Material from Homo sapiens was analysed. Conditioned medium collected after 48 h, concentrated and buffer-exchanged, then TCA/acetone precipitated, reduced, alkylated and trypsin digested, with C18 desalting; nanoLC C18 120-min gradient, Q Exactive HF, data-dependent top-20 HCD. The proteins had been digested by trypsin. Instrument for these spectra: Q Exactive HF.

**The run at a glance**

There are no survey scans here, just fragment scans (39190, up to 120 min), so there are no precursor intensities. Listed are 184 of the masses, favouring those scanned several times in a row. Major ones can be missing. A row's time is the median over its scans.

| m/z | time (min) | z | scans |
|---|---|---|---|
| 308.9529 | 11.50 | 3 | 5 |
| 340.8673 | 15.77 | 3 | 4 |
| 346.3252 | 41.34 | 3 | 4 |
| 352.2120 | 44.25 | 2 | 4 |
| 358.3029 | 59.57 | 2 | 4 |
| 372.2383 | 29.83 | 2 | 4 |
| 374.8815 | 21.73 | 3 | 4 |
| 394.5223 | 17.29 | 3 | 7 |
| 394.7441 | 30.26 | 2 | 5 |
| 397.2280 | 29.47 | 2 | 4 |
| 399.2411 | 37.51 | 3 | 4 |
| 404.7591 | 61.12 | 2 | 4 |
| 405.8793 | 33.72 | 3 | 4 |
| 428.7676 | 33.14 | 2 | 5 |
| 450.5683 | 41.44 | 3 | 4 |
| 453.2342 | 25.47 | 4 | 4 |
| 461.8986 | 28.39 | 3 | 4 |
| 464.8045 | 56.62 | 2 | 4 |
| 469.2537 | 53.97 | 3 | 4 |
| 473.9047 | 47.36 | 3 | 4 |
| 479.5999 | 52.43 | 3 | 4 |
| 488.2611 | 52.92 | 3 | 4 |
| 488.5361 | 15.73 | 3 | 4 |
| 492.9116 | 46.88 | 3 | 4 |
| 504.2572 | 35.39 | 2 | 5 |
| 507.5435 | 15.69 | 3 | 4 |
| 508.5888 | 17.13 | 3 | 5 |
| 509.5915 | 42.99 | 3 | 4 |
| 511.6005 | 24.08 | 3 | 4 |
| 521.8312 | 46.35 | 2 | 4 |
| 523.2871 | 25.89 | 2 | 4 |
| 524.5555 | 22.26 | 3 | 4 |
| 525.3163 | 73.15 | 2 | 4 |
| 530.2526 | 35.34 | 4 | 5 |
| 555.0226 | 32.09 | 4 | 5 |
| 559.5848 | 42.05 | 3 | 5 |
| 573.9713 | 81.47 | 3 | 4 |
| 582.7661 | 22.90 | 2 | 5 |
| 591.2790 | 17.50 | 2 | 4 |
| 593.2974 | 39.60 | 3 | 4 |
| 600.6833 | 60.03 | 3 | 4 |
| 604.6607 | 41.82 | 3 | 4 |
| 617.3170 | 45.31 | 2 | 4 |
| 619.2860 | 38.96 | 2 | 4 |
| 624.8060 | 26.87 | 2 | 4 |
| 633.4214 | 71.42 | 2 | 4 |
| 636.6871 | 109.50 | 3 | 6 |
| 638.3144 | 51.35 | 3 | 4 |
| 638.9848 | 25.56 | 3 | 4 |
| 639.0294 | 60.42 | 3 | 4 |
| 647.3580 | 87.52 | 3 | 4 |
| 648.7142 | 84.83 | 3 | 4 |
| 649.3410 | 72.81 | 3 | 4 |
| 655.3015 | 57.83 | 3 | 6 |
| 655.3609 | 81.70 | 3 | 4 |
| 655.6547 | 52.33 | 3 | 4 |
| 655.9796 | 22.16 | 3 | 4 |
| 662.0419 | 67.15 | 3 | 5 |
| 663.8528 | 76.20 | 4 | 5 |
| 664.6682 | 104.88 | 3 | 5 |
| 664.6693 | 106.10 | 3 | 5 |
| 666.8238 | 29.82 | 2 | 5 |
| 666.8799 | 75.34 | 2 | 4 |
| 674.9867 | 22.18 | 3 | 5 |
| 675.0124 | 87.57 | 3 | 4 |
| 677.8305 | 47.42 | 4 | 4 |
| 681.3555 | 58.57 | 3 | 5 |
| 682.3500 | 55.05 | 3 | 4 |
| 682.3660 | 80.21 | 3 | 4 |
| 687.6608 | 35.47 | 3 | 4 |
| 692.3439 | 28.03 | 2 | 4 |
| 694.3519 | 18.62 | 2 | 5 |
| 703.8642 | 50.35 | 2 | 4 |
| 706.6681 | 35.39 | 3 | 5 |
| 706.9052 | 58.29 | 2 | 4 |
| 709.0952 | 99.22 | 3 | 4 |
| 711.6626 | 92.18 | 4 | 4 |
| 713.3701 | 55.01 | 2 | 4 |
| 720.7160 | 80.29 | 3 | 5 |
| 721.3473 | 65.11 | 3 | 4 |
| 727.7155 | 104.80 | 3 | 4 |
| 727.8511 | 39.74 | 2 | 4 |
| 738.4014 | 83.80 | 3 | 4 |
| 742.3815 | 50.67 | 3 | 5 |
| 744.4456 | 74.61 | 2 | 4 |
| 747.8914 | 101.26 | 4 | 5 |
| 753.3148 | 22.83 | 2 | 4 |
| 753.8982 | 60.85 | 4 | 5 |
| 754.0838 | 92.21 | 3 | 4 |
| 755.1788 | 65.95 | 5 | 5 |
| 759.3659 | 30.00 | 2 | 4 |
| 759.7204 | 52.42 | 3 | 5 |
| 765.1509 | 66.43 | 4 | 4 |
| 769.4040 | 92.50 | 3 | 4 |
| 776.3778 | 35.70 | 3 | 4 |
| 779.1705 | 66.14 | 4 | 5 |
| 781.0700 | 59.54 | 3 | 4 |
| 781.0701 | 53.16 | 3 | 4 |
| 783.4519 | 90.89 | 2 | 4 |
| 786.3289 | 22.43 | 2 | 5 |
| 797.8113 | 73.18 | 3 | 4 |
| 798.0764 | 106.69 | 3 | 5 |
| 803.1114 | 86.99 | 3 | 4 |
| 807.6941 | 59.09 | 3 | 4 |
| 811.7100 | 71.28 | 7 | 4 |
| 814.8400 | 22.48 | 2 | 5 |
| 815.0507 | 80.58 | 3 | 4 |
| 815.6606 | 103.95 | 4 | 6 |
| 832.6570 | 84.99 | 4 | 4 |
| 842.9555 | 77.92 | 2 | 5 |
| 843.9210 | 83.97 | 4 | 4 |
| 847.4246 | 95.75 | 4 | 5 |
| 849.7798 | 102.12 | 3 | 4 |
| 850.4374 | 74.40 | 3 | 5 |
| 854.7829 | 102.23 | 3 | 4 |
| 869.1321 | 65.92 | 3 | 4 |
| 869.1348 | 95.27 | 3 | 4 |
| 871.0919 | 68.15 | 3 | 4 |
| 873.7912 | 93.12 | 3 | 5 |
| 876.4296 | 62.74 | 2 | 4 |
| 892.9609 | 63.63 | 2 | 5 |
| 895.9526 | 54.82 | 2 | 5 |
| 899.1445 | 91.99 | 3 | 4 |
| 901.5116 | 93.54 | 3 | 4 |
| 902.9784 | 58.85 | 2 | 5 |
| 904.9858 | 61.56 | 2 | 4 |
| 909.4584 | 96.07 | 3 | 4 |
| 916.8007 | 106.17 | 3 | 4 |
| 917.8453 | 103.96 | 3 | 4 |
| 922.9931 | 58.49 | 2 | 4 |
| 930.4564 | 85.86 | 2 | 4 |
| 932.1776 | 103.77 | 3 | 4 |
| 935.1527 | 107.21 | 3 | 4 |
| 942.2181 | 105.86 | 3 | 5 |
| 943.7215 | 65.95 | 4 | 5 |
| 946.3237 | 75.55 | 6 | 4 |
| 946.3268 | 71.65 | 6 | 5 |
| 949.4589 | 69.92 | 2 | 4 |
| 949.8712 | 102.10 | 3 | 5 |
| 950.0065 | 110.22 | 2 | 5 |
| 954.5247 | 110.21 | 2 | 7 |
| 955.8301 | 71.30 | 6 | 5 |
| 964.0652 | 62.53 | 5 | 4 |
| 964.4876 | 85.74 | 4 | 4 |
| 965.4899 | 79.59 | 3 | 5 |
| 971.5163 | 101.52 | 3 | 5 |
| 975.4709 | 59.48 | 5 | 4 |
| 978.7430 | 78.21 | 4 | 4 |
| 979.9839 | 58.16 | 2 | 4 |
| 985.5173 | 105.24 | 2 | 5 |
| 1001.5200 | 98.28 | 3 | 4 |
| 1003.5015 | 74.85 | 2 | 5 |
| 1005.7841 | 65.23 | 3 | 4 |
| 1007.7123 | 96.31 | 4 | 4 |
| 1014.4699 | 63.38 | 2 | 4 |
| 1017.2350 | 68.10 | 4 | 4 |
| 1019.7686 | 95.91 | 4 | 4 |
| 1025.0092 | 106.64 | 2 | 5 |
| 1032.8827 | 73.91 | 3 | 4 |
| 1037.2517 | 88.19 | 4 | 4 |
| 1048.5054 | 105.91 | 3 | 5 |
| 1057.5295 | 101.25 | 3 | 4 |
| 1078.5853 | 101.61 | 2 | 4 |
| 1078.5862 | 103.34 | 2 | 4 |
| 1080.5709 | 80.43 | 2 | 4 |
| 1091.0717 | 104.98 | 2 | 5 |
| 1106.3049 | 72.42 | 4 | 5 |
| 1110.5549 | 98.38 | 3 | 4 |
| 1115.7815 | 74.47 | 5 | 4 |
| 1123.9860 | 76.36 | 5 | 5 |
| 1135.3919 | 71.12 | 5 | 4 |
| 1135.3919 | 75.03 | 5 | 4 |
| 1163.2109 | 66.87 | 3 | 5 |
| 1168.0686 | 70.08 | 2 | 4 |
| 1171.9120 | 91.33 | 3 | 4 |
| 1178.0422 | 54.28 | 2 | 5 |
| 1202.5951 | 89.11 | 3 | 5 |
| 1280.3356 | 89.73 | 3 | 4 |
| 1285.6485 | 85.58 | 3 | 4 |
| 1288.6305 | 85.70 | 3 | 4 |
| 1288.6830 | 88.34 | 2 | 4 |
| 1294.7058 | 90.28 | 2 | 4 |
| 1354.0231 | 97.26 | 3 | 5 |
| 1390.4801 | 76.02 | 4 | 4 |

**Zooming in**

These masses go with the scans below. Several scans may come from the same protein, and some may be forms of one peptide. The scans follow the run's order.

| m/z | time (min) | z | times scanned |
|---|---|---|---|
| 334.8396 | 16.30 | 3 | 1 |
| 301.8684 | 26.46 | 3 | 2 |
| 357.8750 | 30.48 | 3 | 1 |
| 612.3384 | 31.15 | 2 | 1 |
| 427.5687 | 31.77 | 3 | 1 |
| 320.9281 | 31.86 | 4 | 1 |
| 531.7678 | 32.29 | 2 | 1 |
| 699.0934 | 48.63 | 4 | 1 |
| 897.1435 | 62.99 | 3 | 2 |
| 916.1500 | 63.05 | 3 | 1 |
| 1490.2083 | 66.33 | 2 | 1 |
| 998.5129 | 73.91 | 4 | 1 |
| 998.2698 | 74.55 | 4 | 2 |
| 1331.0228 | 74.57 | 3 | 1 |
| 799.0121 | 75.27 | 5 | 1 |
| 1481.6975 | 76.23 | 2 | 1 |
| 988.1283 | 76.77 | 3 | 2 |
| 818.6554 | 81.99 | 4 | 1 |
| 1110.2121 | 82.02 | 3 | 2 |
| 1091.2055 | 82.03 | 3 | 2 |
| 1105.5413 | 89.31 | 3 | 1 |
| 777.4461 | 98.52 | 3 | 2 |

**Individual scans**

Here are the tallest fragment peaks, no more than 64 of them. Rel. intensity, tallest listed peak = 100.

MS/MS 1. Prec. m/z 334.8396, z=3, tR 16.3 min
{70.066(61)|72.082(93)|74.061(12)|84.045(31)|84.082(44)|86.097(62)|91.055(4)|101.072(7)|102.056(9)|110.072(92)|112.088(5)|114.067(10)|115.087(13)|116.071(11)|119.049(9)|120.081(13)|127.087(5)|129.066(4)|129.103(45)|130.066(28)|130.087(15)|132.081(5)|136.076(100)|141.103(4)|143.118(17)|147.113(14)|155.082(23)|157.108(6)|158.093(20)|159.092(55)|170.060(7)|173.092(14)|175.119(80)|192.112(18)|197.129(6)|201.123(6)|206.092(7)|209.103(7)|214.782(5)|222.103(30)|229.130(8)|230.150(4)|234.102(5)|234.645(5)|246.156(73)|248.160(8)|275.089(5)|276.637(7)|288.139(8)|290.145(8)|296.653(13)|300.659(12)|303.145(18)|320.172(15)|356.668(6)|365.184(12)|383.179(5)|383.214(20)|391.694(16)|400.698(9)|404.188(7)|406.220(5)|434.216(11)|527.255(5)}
Likeliest peptide: YRNWHAR
Match confidence: 95%
Peak labels: 136.076 imm Y, 110.072 imm H, 175.119 y1, 246.156 y2, 159.092 imm W, 383.214 y3, 158.093 y1-NH3, 192.112 y3 2+, 303.145 b2-NH3, 320.172 b2, 434.216 b3, 229.130 y2-NH3, 209.103 int. HA, 276.637 y4-NH3 2+, 157.108 y1-H2O, 112.088 imm R-NH3, 406.220 a3

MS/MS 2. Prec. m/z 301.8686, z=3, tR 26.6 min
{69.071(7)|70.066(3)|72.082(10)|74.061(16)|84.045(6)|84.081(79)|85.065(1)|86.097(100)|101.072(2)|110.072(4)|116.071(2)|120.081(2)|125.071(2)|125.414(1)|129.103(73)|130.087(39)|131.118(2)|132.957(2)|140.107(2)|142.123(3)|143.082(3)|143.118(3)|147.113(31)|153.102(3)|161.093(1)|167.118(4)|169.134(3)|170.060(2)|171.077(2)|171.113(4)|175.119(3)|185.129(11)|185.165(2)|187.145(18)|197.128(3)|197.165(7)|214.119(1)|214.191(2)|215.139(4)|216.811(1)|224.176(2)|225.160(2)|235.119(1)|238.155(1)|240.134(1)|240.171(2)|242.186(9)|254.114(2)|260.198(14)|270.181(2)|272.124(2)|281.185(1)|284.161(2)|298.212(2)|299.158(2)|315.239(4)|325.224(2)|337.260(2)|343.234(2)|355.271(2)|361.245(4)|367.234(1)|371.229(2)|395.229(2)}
Likeliest peptide: LKITSTIK
Match confidence: 90%
Peak labels: 86.097 imm L/I, 84.081 imm K-NH3, 129.103 y1-H2O, 130.087 y1-NH3, 147.113 y1, 187.145 int. IT-CO, 74.061 y1 2+, 260.198 y2, 242.186 b2, 361.245 y3, 215.139 int. IT, 197.128 int. IT-H2O, 169.134 b3-H2O 2+, 224.176 b2-H2O, 225.160 b2-NH3, 343.234 y3-H2O, 355.271 b3, 214.191 a2, 337.260 b3-H2O

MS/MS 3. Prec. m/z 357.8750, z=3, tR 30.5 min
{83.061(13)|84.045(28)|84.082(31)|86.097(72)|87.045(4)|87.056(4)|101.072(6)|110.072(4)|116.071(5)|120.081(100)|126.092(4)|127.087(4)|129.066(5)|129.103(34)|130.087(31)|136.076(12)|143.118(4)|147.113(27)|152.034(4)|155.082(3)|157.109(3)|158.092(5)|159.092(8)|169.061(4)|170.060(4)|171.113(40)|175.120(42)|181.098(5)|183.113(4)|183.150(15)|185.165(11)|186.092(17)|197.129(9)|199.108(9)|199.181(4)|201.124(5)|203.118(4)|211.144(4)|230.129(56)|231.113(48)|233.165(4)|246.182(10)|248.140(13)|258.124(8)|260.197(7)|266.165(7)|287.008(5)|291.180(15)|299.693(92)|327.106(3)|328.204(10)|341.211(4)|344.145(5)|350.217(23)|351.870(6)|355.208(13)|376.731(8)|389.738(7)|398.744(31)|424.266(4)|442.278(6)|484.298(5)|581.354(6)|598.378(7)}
Likeliest peptide: QFPTPGIRR
Match confidence: 99%
Peak labels: 120.081 imm F, 299.693 y5 2+, 86.097 imm L/I, 175.120 y1, 171.113 int. GI, 398.744 y7 2+, 84.045 imm Q-NH3, 350.217 y6 2+, 291.180 y5-NH3 2+, 248.140 a2, 199.108 int. PT, 258.124 b2-H2O, 266.165 y7 3+, 389.738 y7-H2O 2+, 598.378 y5, 101.072 a1, 351.870 precursor-H2O 3+, 581.354 y5-NH3, 158.092 y1-NH3, 181.098 int. PT-H2O, 484.298 y4-NH3, 127.087 int. PG-CO, 341.211 y6-H2O 2+, 424.266 int. PGIR, 143.118 int. GI-CO, 155.082 int. PG, 157.109 y1-H2O

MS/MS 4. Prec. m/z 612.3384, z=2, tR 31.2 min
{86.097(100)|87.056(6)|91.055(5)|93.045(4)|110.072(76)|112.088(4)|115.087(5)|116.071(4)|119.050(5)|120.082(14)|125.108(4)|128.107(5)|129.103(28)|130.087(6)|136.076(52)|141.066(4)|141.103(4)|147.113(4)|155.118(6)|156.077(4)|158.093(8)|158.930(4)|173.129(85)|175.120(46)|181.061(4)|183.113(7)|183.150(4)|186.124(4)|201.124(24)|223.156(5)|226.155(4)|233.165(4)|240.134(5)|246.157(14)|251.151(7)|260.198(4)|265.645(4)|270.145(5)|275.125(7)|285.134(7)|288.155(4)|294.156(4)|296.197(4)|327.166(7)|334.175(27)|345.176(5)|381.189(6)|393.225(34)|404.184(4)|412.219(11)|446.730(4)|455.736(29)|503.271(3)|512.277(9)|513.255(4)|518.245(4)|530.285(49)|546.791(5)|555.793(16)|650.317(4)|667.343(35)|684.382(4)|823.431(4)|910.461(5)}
Likeliest peptide: ISLSGVHHFAR
Match confidence: 99%
Peak labels: 86.097 imm L/I, 173.129 a2, 110.072 imm H, 530.285 y4, 175.120 y1, 667.343 y5, 393.225 y3, 455.736 y8 2+, 334.175 y5 2+, 201.124 b2, 555.793 y10 2+, 120.082 imm F, 246.157 y2, 412.219 y7 2+, 512.277 y9 2+, 158.093 y1-NH3, 183.113 b2-H2O, 285.134 int. HF, 275.125 int. HH, 381.189 int. SGVH, 910.461 y8, 270.145 int. SLS-H2O, 546.791 y10-H2O 2+, 345.176 int. SLSG, 513.255 y4-NH3, 823.431 y7, 112.088 imm R-NH3, 294.156 int. GVH, 296.197 b3-H2O, 288.155 int. SLS, 650.317 y5-NH3, 446.730 y8-H2O 2+, 503.271 y9-H2O 2+

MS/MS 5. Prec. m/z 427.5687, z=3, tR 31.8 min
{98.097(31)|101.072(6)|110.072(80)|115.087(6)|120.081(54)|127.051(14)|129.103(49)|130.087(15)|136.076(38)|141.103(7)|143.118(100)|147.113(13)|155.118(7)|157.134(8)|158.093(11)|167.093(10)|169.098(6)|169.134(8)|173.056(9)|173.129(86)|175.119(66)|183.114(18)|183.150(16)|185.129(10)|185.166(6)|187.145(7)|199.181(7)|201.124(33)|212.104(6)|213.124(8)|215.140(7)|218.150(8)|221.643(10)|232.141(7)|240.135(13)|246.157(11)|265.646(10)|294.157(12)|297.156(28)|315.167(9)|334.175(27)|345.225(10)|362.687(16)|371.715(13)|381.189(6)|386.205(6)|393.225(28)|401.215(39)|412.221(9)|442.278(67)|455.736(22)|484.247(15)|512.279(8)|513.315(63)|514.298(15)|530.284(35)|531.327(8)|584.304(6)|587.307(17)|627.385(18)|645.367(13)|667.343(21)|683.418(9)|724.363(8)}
Likeliest peptide: ISLSGVH[+57.0215]HFAR
Match confidence: 35%
Other candidates: ISLSGVHH[+57.0215]FAR [25%]; [+57.0215]-ISLSGVHHFAR [5%]
These differ only in where the modification sits.
Peak labels, assuming the first: 173.129 a2, 110.072 imm H, 175.119 y1, 120.081 imm F, 530.284 y4, 201.124 b2, 393.225 y3, 183.114 b2-H2O, 362.687 y5 2+, 484.247 y8 2+, 246.157 y2, 158.093 y1-NH3, 265.646 y4 2+, 412.221 y6 2+, 724.363 y5, 584.304 y10 2+

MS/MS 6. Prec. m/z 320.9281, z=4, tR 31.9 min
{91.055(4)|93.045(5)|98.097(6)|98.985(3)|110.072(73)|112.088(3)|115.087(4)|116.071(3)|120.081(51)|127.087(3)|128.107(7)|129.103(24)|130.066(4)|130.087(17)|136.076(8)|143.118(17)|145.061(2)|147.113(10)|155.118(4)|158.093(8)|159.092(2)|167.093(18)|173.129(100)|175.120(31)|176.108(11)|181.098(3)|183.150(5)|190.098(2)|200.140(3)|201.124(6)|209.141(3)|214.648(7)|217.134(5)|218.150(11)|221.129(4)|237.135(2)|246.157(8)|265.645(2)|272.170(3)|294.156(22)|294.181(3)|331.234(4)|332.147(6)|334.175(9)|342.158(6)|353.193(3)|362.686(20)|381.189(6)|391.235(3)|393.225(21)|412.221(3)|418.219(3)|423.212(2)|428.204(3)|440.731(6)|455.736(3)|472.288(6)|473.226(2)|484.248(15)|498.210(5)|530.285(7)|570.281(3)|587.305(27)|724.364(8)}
Compared with scan 4, the neutral mass is about 57.02 Da heavier. Shared peaks include that scan's b2, y1, y2 and y3. Moved by the same mass, divided by the ion's charge: scan 4's y4 to 587.305, y5 to 724.364, y5 2+ to 362.686, y7 2+ to 440.731, y8 2+ to 484.248.
Likeliest peptide: ISLSGVHH[+57.0215]FAR
Match confidence: 70%
Peak labels: 173.129 a2, 110.072 imm H, 120.081 imm F, 175.120 y1, 587.305 y4, 294.156 y4 2+, 393.225 y3, 362.686 y5 2+, 484.248 y8 2+, 724.364 y5, 246.157 y2, 158.093 y1-NH3, 342.158 int. H[+57.0215]F, 440.731 y7 2+, 381.189 int. SGVH, 201.124 b2, 332.147 int. HH[+57.0215], 112.088 imm R-NH3, 570.281 y4-NH3, 209.141 int. VH-CO, 412.221 y6 2+, 237.135 int. VH, 145.061 int. SG

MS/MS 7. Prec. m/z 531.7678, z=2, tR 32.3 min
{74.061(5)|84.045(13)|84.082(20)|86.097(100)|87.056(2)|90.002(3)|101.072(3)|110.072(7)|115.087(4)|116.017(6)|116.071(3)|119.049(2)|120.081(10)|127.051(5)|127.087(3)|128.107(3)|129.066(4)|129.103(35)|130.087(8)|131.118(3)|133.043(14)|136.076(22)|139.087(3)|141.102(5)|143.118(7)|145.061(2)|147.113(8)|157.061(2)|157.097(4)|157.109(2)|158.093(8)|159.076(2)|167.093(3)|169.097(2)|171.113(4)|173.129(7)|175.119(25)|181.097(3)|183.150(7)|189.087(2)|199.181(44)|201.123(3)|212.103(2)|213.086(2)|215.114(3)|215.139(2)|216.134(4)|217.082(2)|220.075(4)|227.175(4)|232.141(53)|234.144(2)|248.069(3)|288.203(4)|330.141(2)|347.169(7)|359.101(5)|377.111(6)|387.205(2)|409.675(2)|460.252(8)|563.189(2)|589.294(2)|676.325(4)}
Likeliest peptide: LIC[+57.0215]SELN[+0.9840]GR
Match confidence: 99%
Peak labels: 86.097 imm L/I, 232.141 y2, 199.181 a2, 175.119 y1, 133.043 imm C(cam), 84.045 imm E-H2O, 158.093 y1-NH3, 460.252 y4, 347.169 y3, 377.111 int. C[+57.0215]SE, 359.101 int. C[+57.0215]SE-H2O, 220.075 int. C[+57.0215]S-CO, 227.175 b2, 676.325 y6, 248.069 int. C[+57.0215]S, 215.114 y2-NH3, 589.294 y5, 409.675 y7-H2O 2+, 387.205 b3, 157.109 y1-H2O, 330.141 y3-NH3, 217.082 int. SE, 189.087 int. SE-CO

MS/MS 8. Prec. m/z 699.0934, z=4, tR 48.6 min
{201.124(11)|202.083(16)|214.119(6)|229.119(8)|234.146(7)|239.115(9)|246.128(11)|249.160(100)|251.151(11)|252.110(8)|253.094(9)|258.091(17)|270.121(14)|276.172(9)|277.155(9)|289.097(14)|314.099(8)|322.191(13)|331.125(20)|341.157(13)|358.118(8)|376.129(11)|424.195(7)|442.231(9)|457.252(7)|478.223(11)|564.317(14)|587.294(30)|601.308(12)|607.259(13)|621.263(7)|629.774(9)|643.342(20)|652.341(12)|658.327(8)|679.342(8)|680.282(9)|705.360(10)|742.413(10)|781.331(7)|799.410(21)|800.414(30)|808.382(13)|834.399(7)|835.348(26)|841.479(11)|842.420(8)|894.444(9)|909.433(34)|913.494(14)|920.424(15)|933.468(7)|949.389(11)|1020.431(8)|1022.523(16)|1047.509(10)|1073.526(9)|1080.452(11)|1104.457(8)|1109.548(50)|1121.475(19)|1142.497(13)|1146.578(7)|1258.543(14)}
Likeliest peptide: YISNEFKVEVNVIHTANPMEHANH
Match confidence: 90%
Peak labels: 249.160 a2, 835.348 y7, 331.125 int. SNE, 1121.475 y10, 1258.543 y11, 270.121 y2, 341.157 y3, 607.259 y5, 949.389 y8, 478.223 b4, 442.231 int. VEVN, 253.094 y2-NH3, 277.155 b2, 629.774 y11 2+, 680.282 int. PMEHAN, 1020.431 y9, 1104.457 y10-NH3, 658.327 y23 4+, 842.420 y15 2+, 252.110 y2-H2O, 424.195 int. HTAN, 621.263 y11-NH3 2+

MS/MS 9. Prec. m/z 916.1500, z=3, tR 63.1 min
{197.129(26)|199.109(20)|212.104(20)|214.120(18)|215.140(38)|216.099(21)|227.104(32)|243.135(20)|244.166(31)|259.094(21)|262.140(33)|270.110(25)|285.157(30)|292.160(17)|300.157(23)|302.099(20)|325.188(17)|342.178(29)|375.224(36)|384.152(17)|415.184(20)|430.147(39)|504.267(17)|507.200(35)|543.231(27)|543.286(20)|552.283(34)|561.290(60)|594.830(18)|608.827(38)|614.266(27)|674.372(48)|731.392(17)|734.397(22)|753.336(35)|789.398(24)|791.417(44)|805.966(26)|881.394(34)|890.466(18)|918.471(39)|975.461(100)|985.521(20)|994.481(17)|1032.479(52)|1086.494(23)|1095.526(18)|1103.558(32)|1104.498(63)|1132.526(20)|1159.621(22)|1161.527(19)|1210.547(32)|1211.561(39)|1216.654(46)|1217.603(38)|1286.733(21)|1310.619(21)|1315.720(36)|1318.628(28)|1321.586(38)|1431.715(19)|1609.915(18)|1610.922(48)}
Likeliest peptide: GVQIQAH[+57.0215]PSQLVLTLEGEDLGELDK
Match confidence: 30%
Other candidates: [+57.0215]-GVQIQAHPSQLVLTLEGEDLGELDK [25%]
These differ only in where the modification sits.
Peak labels, assuming the first: 975.461 y9, 1104.498 y10, 561.290 y5, 674.372 y6, 1216.654 b11, 791.417 b7, 1217.603 y11, 215.140 int. LT, 608.827 b11 2+, 375.224 y3, 1315.720 b12, 552.283 b10 2+, 262.140 y2, 1103.558 b10, 285.157 b3, 1318.628 y12, 197.129 int. LT-H2O, 789.398 y7, 1086.494 y10-H2O, 300.157 int. LEG, 216.099 int. SQ, 415.184 int. GEDL, 302.099 int. GED, 543.286 y5-H2O, 243.135 int. LE, 1431.715 y13, 504.267 y4

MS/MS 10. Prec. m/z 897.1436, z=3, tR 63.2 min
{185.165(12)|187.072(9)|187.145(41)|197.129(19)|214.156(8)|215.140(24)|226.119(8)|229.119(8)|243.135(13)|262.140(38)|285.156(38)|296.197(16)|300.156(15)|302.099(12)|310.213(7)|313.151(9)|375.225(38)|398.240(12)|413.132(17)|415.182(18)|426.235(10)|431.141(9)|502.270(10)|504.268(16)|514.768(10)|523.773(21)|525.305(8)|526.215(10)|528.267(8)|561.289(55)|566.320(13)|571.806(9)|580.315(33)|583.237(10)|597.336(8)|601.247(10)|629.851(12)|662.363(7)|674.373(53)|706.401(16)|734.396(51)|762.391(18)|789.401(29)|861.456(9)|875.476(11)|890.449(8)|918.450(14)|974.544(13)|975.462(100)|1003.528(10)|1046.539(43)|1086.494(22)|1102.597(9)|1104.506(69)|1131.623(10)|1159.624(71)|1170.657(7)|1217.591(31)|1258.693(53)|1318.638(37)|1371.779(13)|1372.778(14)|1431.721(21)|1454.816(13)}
Likeliest peptide: GVQIQAHPSQLVLTLEGEDLGELDK
Match confidence: 99%
Peak labels: 975.462 y9, 1159.624 b11, 1104.506 y10, 561.289 y5, 1258.693 b12, 674.373 y6, 734.396 b7, 1046.539 b10, 187.145 int. LT-CO, 375.225 y3, 262.140 y2, 285.156 b3, 1318.638 y12, 580.315 b11 2+, 1217.591 y11, 789.401 y7, 215.140 int. LT, 1086.494 y10-H2O, 1431.721 y13, 523.773 b10 2+, 197.129 int. LT-H2O, 415.182 int. GEDL, 706.401 a7, 504.268 y4, 300.156 int. LEG, 918.450 y8, 1372.778 b13 M+1, 1454.816 b14-H2O, 1371.779 b13, 243.135 int. LE, 398.240 b4, 629.851 b12 2+, 302.099 int. GED, 426.235 int. PSQL, 1131.623 a11, 514.768 b10-H2O 2+, 187.072 int. EG, 431.141 int. EGED, 313.151 int. PSQ, 571.806 b11-NH3 2+, 525.305 int. PSQLV, 229.119 int. DL, 597.336 b6

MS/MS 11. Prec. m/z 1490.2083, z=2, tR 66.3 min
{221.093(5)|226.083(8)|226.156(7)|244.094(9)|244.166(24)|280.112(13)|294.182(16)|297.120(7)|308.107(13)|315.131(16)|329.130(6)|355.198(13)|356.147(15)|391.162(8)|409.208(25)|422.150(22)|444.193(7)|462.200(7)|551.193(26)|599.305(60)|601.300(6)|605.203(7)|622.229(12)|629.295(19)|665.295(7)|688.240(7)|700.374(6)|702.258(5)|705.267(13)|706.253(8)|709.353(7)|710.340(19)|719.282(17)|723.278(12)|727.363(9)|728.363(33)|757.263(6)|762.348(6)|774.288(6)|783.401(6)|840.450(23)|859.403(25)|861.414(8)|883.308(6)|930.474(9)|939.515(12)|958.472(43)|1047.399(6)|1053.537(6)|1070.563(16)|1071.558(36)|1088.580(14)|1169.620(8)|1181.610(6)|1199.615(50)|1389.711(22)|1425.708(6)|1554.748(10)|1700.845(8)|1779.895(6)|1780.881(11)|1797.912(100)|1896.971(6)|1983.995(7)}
Likeliest peptide: C[+57.0215]FNEATC[+57.0215]ISVPPVDGYVMVLQPEEPK
Match confidence: 99%
Peak labels: 1797.912 y16, 599.305 y5, 551.193 b4, 409.208 int. PPVD, 244.166 y2, 840.450 y7, 422.150 b3, 1389.711 y12, 629.295 int. PPVDGY, 710.340 y6-NH3, 315.131 int. NEA, 1070.563 y9, 294.182 int. VPP, 356.147 int. PEE, 280.112 a2, 355.198 y3-H2O, 308.107 b2, 705.267 b6-H2O, 723.278 b6, 622.229 b5, 939.515 y8, 1780.881 y16-NH3, 244.094 int. NE, 727.363 y6, 1700.845 y15, 706.253 b6-NH3, 391.162 int. FNE, 226.083 int. NE-H2O, 1169.620 y10, 1983.995 y18, 462.200 int. FNEA, 605.203 b5-NH3, 226.156 y2-H2O, 297.120 int. NEA-H2O, 709.353 y6-H2O, 883.308 b7, 1053.537 y9-NH3, 1779.895 y16-H2O, 1896.971 y17, 221.093 int. GY

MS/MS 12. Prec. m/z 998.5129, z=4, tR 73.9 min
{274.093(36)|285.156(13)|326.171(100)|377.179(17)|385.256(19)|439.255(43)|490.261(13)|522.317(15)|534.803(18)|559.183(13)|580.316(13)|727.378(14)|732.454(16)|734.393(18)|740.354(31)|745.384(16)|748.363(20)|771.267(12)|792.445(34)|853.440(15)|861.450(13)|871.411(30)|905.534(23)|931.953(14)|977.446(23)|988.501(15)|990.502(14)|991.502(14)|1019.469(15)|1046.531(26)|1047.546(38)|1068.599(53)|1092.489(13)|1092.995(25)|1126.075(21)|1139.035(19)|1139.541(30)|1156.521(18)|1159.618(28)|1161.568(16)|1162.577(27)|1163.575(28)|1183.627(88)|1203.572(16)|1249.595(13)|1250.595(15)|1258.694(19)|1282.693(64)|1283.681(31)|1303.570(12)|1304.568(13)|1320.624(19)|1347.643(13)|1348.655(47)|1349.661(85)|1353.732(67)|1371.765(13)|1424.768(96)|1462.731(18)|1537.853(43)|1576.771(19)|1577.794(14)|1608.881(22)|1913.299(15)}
Relative to scan 10, this peptide measures about 1301.61 Da heavier. Recurring here: scan 10's b3, b7, b10, b11, b11 2+, b12 and b13.
Likeliest peptide: GVQIQAHPSQLVLTLEGEDLGELDKAMQHISYLN[+0.9840]SR
Match confidence: 85%
Peak labels: 740.354 y6, 1139.541 y20 2+ M+1, 1159.618 b11, 1046.531 b10, 1139.035 y20 2+, 1320.624 y11, 1258.694 b12, 734.393 b7, 377.179 y3, 1203.572 y21 2+, 1250.595 y10 M+1, 988.501 y17 2+, 853.440 y7, 991.502 y8 M+1, 990.502 y8, 931.953 y16 2+, 490.261 y4, 580.316 b11 2+, 1371.765 b13, 285.156 b3, 1249.595 y10

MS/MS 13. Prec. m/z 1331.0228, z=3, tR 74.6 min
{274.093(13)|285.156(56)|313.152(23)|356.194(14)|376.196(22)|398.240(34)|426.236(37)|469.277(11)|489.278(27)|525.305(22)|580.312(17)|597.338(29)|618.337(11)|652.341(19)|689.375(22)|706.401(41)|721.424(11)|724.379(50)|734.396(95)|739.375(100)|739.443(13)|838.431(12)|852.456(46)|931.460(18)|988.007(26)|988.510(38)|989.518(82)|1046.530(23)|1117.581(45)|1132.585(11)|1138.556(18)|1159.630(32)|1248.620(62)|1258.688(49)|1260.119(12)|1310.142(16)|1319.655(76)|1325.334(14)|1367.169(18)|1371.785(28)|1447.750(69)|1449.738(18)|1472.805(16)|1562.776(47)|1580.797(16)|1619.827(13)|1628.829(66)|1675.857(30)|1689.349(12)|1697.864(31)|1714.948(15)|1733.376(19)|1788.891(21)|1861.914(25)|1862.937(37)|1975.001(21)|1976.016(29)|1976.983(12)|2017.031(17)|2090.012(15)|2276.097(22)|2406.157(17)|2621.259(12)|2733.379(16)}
Likeliest peptide: GVQIQAHPSQLVLTLEGEDLGELDKAMQHISYLNSR with an M+1 precursor
Match confidence: 99%
Peak labels: 739.375 y6, 734.396 b7, 989.518 y8, 1319.655 y11, 1447.750 y12, 1628.829 y29 2+, 1248.620 y10, 285.156 b3, 724.379 y12 2+, 1258.688 b12, 1562.776 y13, 852.456 y7, 1117.581 y9, 706.401 a7, 988.510 y17 2+ M+1, 426.236 int. PSQL, 398.240 b4, 1159.630 b11, 1675.857 y14, 597.338 b6, 1976.016 y17 M+1, 1371.785 b13, 489.278 y4, 988.007 y17 2+, 1861.914 y16, 1046.530 b10, 313.152 int. PSQ, 2276.097 y20, 525.305 int. PSQLV, 376.196 y3, 1975.001 y17, 652.341 y5, 1138.556 y20 2+, 931.460 y16 2+, 580.312 b11 2+, 1310.142 y23 2+, 1472.805 b14, 2090.012 y18, 1714.948 b16, 1619.827 y29-H2O 2+, 838.431 y14 2+, 469.277 int. VQIQ

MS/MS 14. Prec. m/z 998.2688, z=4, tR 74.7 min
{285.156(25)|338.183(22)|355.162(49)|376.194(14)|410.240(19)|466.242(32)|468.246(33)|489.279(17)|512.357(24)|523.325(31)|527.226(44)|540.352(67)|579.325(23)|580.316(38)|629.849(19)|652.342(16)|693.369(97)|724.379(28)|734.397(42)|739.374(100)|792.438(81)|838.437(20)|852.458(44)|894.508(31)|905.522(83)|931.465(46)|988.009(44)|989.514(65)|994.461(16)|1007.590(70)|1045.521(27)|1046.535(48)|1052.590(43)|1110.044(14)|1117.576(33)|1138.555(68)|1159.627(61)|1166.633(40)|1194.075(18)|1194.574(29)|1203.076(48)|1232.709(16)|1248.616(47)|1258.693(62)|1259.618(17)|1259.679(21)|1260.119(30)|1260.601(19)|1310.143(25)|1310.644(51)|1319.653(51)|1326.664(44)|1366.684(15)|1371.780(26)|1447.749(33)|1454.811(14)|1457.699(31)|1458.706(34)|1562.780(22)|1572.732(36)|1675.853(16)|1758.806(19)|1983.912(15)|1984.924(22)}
Relative to scan 12, the neutral mass is about 0.98 Da lighter. Recurring here: scan 12's b3, b7, b10, b11, b11 2+, b12 and b13. Shifted by that mass: scan 12's y3 to 376.194, y4 to 489.279, y6 to 739.374, y7 to 852.458, y8 to 989.514.
Likeliest peptide: GVQIQAHPSQLVLTLEGEDLGELDKAMQHISYLNSR
Match confidence: 99%
Peak labels: 739.374 y6, 1138.555 y20 2+, 989.514 y8, 1258.693 b12, 1159.627 b11, 1319.653 y11, 1310.644 y23 2+ M+1, 1203.076 y21 2+, 1046.535 b10, 1248.616 y10, 931.465 y16 2+, 852.458 y7, 988.009 y17 2+, 734.397 b7, 580.316 b11 2+, 1447.749 y12, 1117.576 y9, 1260.119 y22 2+ M+1, 1194.574 y21-H2O 2+ M+1, 724.379 y12 2+, 1045.521 y18 2+, 1371.780 b13, 285.156 b3, 1310.143 y23 2+, 579.325 b6-H2O, 1562.780 y13, 838.437 y14 2+, 629.849 b12 2+, 1194.075 y21-H2O 2+, 489.279 y4, 1259.618 y22 2+, 652.342 y5, 1675.853 y14, 1366.684 y24 2+, 1454.811 b14-H2O, 1110.044 y19 2+, 376.194 y3
Probable second peptide in the scan: KALNIPEQLPQWDMC[+57.0215]NFLVNLQYR (3+), giving 338.183 y2, 466.242 y3, 540.352 b5, 693.369 y5, 792.438 y6, 894.508 b8, 905.522 y7, 1007.590 b9, 1052.590 y8, 1166.633 y9, 1232.709 b11, 1326.664 y10, 1457.699 y11, 1572.732 y12, 1758.806 y13, 1983.912 y15

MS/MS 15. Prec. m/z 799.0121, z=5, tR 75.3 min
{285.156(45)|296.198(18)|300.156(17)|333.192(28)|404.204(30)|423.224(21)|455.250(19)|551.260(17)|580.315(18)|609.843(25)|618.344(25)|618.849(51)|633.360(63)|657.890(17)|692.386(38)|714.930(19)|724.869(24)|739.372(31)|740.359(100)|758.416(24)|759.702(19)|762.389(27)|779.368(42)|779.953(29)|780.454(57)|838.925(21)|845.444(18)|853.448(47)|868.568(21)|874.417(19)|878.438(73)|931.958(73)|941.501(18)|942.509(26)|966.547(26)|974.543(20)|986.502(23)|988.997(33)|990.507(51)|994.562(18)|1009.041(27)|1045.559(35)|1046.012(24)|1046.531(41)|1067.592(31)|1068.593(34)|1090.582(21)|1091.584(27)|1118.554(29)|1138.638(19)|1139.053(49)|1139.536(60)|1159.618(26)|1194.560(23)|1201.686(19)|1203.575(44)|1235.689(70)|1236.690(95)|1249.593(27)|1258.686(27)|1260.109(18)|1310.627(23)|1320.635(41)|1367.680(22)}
Same neutral mass as scan 12, in a different charge state. Recurring here: scan 12's y6, y7, y8, y10, y11, y16 2+, y20 2+ and y21 2+.
Likeliest peptide: GVQIQAHPSQLVLTLEGEDLGELDKAMQHISYLN[+0.9840]SR
Match confidence: 85%
Peak labels: 740.359 y6, 931.958 y16 2+, 990.507 y8, 1139.053 y20 2+, 853.448 y7, 285.156 b3, 1203.575 y21 2+, 1320.635 y11, 1046.531 b10, 1118.554 y9, 1258.686 b12, 1249.593 y10, 942.509 b18-NH3 2+, 1159.618 b11, 1046.012 y18 2+, 724.869 y12 2+, 1194.560 y21-H2O 2+, 1310.627 y23 2+, 838.925 y14 2+, 759.702 y20 3+, 1260.109 y22 2+, 580.315 b11 2+, 300.156 int. LEG, 551.260 y9-NH3 2+

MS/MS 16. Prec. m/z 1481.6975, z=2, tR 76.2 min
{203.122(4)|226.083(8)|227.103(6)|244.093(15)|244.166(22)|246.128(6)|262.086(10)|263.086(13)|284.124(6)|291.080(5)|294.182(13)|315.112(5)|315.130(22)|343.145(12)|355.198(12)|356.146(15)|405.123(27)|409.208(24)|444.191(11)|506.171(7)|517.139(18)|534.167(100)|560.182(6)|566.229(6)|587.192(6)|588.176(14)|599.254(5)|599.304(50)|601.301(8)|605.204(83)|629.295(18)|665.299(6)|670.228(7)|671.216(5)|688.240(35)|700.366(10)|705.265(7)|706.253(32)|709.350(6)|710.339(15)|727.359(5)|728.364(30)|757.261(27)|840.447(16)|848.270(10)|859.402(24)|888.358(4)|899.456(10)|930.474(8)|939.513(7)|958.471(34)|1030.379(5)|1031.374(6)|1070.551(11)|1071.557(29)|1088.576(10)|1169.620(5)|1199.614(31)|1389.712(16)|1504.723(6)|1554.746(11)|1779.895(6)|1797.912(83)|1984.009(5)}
Relative to scan 11, this peptide measures about 17.02 Da lighter. Shared peaks include scan 11's y6, y7, y8, y9, y10, y12, y16 and y18. Shifted by that mass: scan 11's b2 to 291.080, b3 to 405.123, b4 to 534.167, b5 to 605.204, b6 to 706.253.
Likeliest peptide: C[+39.9949]FNEATC[+57.0215]ISVPPVDGYVMVLQPEEPK
Match confidence: 75%
Peak labels: 534.167 b4, 605.204 b5, 1797.912 y16, 599.304 y5, 688.240 b6-H2O, 706.253 b6, 405.123 b3, 409.208 int. PPVD, 244.166 y2, 315.130 int. NEA, 629.295 int. PPVDGY, 517.139 b4-NH3, 840.447 y7, 1389.712 y12, 356.146 int. PEE, 710.339 y6-NH3, 244.093 int. NE, 588.176 b5-NH3, 294.182 int. VPP, 263.086 a2, 355.198 y3-H2O, 1070.551 y9, 262.086 int. TC[+57.0215], 899.456 y16 2+, 848.270 b7-H2O, 226.083 int. NE-H2O, 939.513 y8, 506.171 a4, 587.192 b5-H2O, 709.350 y6-H2O, 227.103 int. PE, 1779.895 y16-H2O, 727.359 y6, 1169.620 y10, 1984.009 y18, 291.080 b2

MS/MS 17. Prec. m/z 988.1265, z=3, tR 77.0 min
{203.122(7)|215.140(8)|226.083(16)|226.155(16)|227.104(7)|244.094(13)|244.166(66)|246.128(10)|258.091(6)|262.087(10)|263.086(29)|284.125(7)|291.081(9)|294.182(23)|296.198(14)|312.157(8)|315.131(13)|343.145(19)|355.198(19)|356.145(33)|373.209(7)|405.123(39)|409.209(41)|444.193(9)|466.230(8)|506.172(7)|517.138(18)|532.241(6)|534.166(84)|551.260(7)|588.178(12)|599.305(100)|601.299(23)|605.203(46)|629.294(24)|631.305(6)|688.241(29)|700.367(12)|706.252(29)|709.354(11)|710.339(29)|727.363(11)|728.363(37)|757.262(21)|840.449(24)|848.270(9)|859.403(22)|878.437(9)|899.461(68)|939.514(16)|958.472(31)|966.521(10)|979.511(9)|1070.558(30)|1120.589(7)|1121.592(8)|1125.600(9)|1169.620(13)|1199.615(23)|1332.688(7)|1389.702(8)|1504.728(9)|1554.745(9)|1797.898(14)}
Compared with scan 11, the neutral mass is about 17.04 Da lighter. Shared peaks include scan 11's y5, y6, y7, y8, y9, y10, y12 and y16.
Likeliest peptide: C[+39.9949]FNEATC[+57.0215]ISVPPVDGYVMVLQPEEPK
Match confidence: 75%
Peak labels: 599.305 y5, 534.166 b4, 899.461 y16 2+, 244.166 y2, 605.203 b5, 409.209 int. PPVD, 405.123 b3, 356.145 int. PEE, 1070.558 y9, 706.252 b6, 263.086 a2, 710.339 y6-NH3, 688.241 b6-H2O, 840.449 y7, 629.294 int. PPVDGY, 294.182 int. VPP, 355.198 y3-H2O, 517.138 b4-NH3, 226.155 y2-H2O, 939.514 y8, 226.083 int. NE-H2O, 1797.898 y16, 244.094 int. NE, 315.131 int. NEA, 1169.620 y10, 588.178 b5-NH3, 727.363 y6, 709.354 y6-H2O, 262.087 int. TC[+57.0215], 1504.728 y13, 291.081 b2, 848.270 b7-H2O, 466.230 int. PPVDG, 312.157 int. PVD, 1389.702 y12, 373.209 y3, 227.104 int. PE, 506.172 a4, 1332.688 y11, 532.241 int. PVDGY, 631.305 int. PVDGYV

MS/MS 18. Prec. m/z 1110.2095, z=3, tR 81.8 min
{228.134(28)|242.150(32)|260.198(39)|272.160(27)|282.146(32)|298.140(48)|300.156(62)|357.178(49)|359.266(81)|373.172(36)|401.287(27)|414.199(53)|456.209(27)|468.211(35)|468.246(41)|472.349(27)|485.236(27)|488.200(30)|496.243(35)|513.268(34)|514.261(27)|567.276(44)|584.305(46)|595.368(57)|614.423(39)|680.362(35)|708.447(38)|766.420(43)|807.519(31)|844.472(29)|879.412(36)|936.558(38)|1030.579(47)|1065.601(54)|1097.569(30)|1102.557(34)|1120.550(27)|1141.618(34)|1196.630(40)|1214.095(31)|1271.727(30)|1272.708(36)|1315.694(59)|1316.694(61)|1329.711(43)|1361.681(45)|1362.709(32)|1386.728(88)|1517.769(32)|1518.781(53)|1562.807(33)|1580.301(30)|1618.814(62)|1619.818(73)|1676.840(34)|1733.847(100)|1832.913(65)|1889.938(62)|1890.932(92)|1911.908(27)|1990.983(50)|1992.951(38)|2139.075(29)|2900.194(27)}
Likeliest peptide: GIEVSSSELGMTFTGVDTMASYEEVLH[+57.0215]LLR
Match confidence: 90%
Peak labels: 1733.847 y14, 1890.932 y16 M+1, 1386.728 y11, 1619.818 y13 M+1, 1832.913 y15, 300.156 b3, 1889.938 y16, 1618.814 y13, 1316.694 y10 M+1, 1315.694 y10, 595.368 y4, 1065.601 y8, 1518.781 y12 M+1, 1990.983 y17, 468.246 b5-H2O, 936.558 y7, 708.447 y5, 373.172 int. TGVD, 1517.769 y12, 282.146 b3-H2O, 807.519 y6, 1214.095 y21 2+, 401.287 y3, 272.160 a3

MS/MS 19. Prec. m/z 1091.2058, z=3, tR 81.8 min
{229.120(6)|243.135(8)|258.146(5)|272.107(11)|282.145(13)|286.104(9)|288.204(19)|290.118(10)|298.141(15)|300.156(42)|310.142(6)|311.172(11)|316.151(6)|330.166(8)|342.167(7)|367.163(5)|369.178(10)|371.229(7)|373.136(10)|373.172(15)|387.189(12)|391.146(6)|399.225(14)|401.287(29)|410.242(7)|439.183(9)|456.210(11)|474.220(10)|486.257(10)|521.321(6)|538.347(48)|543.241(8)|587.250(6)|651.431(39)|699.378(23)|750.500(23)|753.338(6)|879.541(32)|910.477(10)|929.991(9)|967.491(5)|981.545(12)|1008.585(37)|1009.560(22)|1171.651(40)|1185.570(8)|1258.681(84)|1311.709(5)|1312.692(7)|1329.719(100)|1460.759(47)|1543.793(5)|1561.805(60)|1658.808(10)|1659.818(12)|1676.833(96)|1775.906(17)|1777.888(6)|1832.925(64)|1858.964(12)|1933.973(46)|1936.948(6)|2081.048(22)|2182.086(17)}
Compared with scan 18, this peptide measures about 57.01 Da lighter. Recurring here: scan 18's b3 and y3. Moved by the same mass: scan 18's y4 to 538.347, y5 to 651.431, y6 to 750.500, y7 to 879.541, y8 to 1008.585.
Likeliest peptide: GIEVSSSELGMTFTGVDTMASYEEVLHLLR
Match confidence: 99%
Peak labels: 1329.719 y11, 1676.833 y14, 1258.681 y10, 1832.925 y16, 1561.805 y13, 538.347 y4, 1460.759 y12, 1933.973 y17, 300.156 b3, 1171.651 y9, 651.431 y5, 1008.585 y8, 879.541 y7, 401.287 y3, 750.500 y6, 2081.048 y18, 288.204 y2, 2182.086 y19, 1775.906 y15, 298.141 int. EVS-H2O, 373.172 int. TGVD, 399.225 b4, 282.145 b3-H2O, 1659.818 y14-NH3, 387.189 int. SELG, 272.107 int. GMT-H2O, 290.118 int. GMT, 486.257 b5, 1185.570 y21 2+, 243.135 int. IE, 330.166 int. SEL, 371.229 a4, 1312.692 y11-NH3, 316.151 int. EVS, 391.146 int. SSSE, 521.321 y4-NH3, 229.120 int. EV, 967.491 y17 2+, 1311.709 y11-H2O, 258.146 int. TGV, 1543.793 y13-H2O

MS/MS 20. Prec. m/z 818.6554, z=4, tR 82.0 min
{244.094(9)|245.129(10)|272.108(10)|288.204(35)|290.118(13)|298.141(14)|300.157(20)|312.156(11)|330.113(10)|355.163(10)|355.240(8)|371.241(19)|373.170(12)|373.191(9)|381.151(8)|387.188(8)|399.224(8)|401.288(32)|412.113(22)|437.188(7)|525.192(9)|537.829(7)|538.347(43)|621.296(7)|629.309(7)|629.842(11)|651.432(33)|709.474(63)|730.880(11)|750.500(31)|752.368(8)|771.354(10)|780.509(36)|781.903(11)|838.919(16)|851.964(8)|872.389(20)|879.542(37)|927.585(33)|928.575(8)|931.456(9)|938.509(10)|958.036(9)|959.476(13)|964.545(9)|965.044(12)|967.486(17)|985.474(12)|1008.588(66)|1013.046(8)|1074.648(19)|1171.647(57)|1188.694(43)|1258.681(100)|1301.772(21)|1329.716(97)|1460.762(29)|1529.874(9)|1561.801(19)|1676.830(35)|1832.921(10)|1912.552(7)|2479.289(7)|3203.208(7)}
The same neutral mass as scan 19, at another charge and at about the same time. Shared peaks include that scan's y9, y10, y11, y12, y13, y14, y16 and y17 2+.
Likeliest peptide: GIEVSSSELGMTFTGVDTMASYEEVLHLLR
Match confidence: 99%
Peak labels: 1258.681 y10, 1329.716 y11, 1008.588 y8, 1171.647 y9, 538.347 y4, 879.542 y7, 1676.830 y14, 288.204 y2, 651.432 y5, 401.288 y3, 750.500 y6, 1460.762 y12, 300.157 b3, 1561.801 y13, 967.486 y17 2+, 838.919 y14 2+, 290.118 int. GMT, 959.476 b10, 373.170 int. TGVD, 730.880 y12 2+, 629.842 y10 2+, 771.354 b8-H2O, 1832.921 y16, 272.108 int. GMT-H2O, 387.188 int. SELG, 399.224 b4, 437.188 int. GMTF
Probable second peptide in the scan: GLPFQANAQDIINFFAPLKPVR (3+), giving 371.241 y3, 709.474 y6, 780.509 y7, 1074.648 y9, 1188.694 y10, 1301.772 y11

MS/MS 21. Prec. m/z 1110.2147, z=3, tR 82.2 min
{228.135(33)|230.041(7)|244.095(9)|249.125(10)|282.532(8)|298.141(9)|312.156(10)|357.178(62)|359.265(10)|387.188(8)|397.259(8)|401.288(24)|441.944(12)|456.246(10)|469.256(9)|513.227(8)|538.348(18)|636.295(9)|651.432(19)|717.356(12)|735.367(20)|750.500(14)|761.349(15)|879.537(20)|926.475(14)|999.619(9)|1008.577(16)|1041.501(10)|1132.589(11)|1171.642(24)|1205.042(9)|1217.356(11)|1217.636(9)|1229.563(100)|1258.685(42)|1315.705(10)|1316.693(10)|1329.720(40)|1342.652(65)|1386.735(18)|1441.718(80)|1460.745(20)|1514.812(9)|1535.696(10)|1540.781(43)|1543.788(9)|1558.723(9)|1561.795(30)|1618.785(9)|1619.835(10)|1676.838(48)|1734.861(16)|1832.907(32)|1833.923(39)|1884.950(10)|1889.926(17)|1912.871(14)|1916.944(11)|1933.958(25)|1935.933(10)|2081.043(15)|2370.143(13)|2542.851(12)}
Relative to scan 19, this peptide measures about 57.03 Da heavier. The peaks in common include that scan's y10, y11, y12, y13, y14, y16, y17 and y18. Shifted by that mass: scan 19's b3 to 357.178, b4 to 456.246.
Likeliest peptide: [+57.0215]-GIEVSSSELGMTFTGVDTMASYEEVLHLLR
Match confidence: 60%
Peak labels: 357.178 b3, 1676.838 y14, 1258.685 y10, 1329.720 y11, 1833.923 y16 M+1, 228.135 b2, 1832.907 y16, 1561.795 y13, 1933.958 y17, 1171.642 y9, 401.288 y3, 1460.745 y12, 879.537 y7, 651.432 y5, 538.348 y4, 1008.577 y8, 2081.043 y18, 750.500 y6, 2370.143 y21, 1916.944 y17-NH3, 1535.696 b15-H2O, 456.246 b4, 249.125 int. TF, 1543.788 y13-H2O, 387.188 int. SELG

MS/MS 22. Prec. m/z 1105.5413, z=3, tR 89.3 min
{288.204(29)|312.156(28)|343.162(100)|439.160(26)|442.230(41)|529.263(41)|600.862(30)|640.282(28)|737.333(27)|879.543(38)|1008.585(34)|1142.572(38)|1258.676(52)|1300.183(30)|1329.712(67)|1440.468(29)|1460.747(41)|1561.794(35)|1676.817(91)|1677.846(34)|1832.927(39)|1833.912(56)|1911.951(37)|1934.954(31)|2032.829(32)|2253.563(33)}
Likeliest peptide: [+43.0058]-GIEVSSSELGMTFTGVDTMASYEEVLHLLR
Match confidence: 40%
Peak labels: 343.162 b3, 1676.817 y14, 1329.712 y11, 1258.676 y10, 1460.747 y12, 529.263 b5, 442.230 b4, 1832.927 y16, 879.543 y7, 1561.794 y13, 1008.585 y8, 288.204 y2

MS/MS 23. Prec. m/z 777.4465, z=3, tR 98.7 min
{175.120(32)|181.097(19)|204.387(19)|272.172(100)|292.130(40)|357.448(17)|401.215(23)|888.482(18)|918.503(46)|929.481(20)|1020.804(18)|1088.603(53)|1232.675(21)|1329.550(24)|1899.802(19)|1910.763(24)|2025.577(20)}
Likeliest peptide: YQVLLDGLVLQGLYQLLEPR
Match confidence: 90%
Peak labels: 272.172 y2, 1088.603 y9, 918.503 y7, 292.130 b2, 175.120 y1, 401.215 y3

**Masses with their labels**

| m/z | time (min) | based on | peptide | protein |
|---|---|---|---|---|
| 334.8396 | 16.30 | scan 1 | YRNWHAR | CLSTN1 |
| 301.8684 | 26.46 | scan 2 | LKITSTIK | CLSTN1 |
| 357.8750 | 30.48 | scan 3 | QFPTPGIRR | CLSTN1 |
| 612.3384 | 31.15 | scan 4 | ISLSGVHHFAR | CLSTN1 |
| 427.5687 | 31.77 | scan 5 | ISLSGVH[+57.0215]HFAR (only a guess) | CLSTN1, if the peptide is right |
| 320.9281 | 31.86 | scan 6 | ISLSGVHH[+57.0215]FAR (uncertain) | CLSTN1, if the peptide is right |
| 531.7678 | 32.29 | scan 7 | LIC[+57.0215]SELN[+0.9840]GR | CLSTN1 |
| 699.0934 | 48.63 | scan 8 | YISNEFKVEVNVIHTANPMEHANH | CLSTN1 |
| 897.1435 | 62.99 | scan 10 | GVQIQAHPSQLVLTLEGEDLGELDK | CLSTN1 |
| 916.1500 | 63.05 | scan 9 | GVQIQAH[+57.0215]PSQLVLTLEGEDLGELDK (only a guess) | CLSTN1, if the peptide is right |
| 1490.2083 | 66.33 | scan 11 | C[+57.0215]FNEATC[+57.0215]ISVPPVDGYVMVLQPEEPK | CLSTN1 |
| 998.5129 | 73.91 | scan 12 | GVQIQAHPSQLVLTLEGEDLGELDKAMQHISYLN[+0.9840]SR | CLSTN1 |
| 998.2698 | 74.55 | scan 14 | GVQIQAHPSQLVLTLEGEDLGELDKAMQHISYLNSR | CLSTN1 |
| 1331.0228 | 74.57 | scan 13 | GVQIQAHPSQLVLTLEGEDLGELDKAMQHISYLNSR with an M+1 precursor | CLSTN1 |
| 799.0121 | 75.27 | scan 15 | GVQIQAHPSQLVLTLEGEDLGELDKAMQHISYLN[+0.9840]SR | CLSTN1 |
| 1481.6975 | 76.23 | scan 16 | C[+39.9949]FNEATC[+57.0215]ISVPPVDGYVMVLQPEEPK (uncertain) | CLSTN1, if the peptide is right |
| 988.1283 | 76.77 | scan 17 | C[+39.9949]FNEATC[+57.0215]ISVPPVDGYVMVLQPEEPK (uncertain) | CLSTN1, if the peptide is right |
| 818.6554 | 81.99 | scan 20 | GIEVSSSELGMTFTGVDTMASYEEVLHLLR | CLSTN1 |
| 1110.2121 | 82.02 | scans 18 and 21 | GIEVSSSELGMTFTGVDTMASYEEVLH[+57.0215]LLR | CLSTN1 |
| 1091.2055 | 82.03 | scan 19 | GIEVSSSELGMTFTGVDTMASYEEVLHLLR | CLSTN1 |
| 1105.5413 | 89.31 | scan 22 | [+43.0058]-GIEVSSSELGMTFTGVDTMASYEEVLHLLR (only a guess) | CLSTN1, if the peptide is right |
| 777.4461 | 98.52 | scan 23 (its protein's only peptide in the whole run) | YQVLLDGLVLQGLYQLLEPR | ATP6V1E1 (rests on one peptide) |

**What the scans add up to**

- Scans 1, 2, 3, 4, 7, 8, 10, 11, 12, 13, 14, 15, 18, 19 and 20: 10 peptides of Calsyntenin-1 (CLSTN1, O94985). These scans cover residues 576-665, 747-783 and 792-824 of its 981 residues. Scans 5, 6, 9, 16, 17, 21 and 22 may belong here too.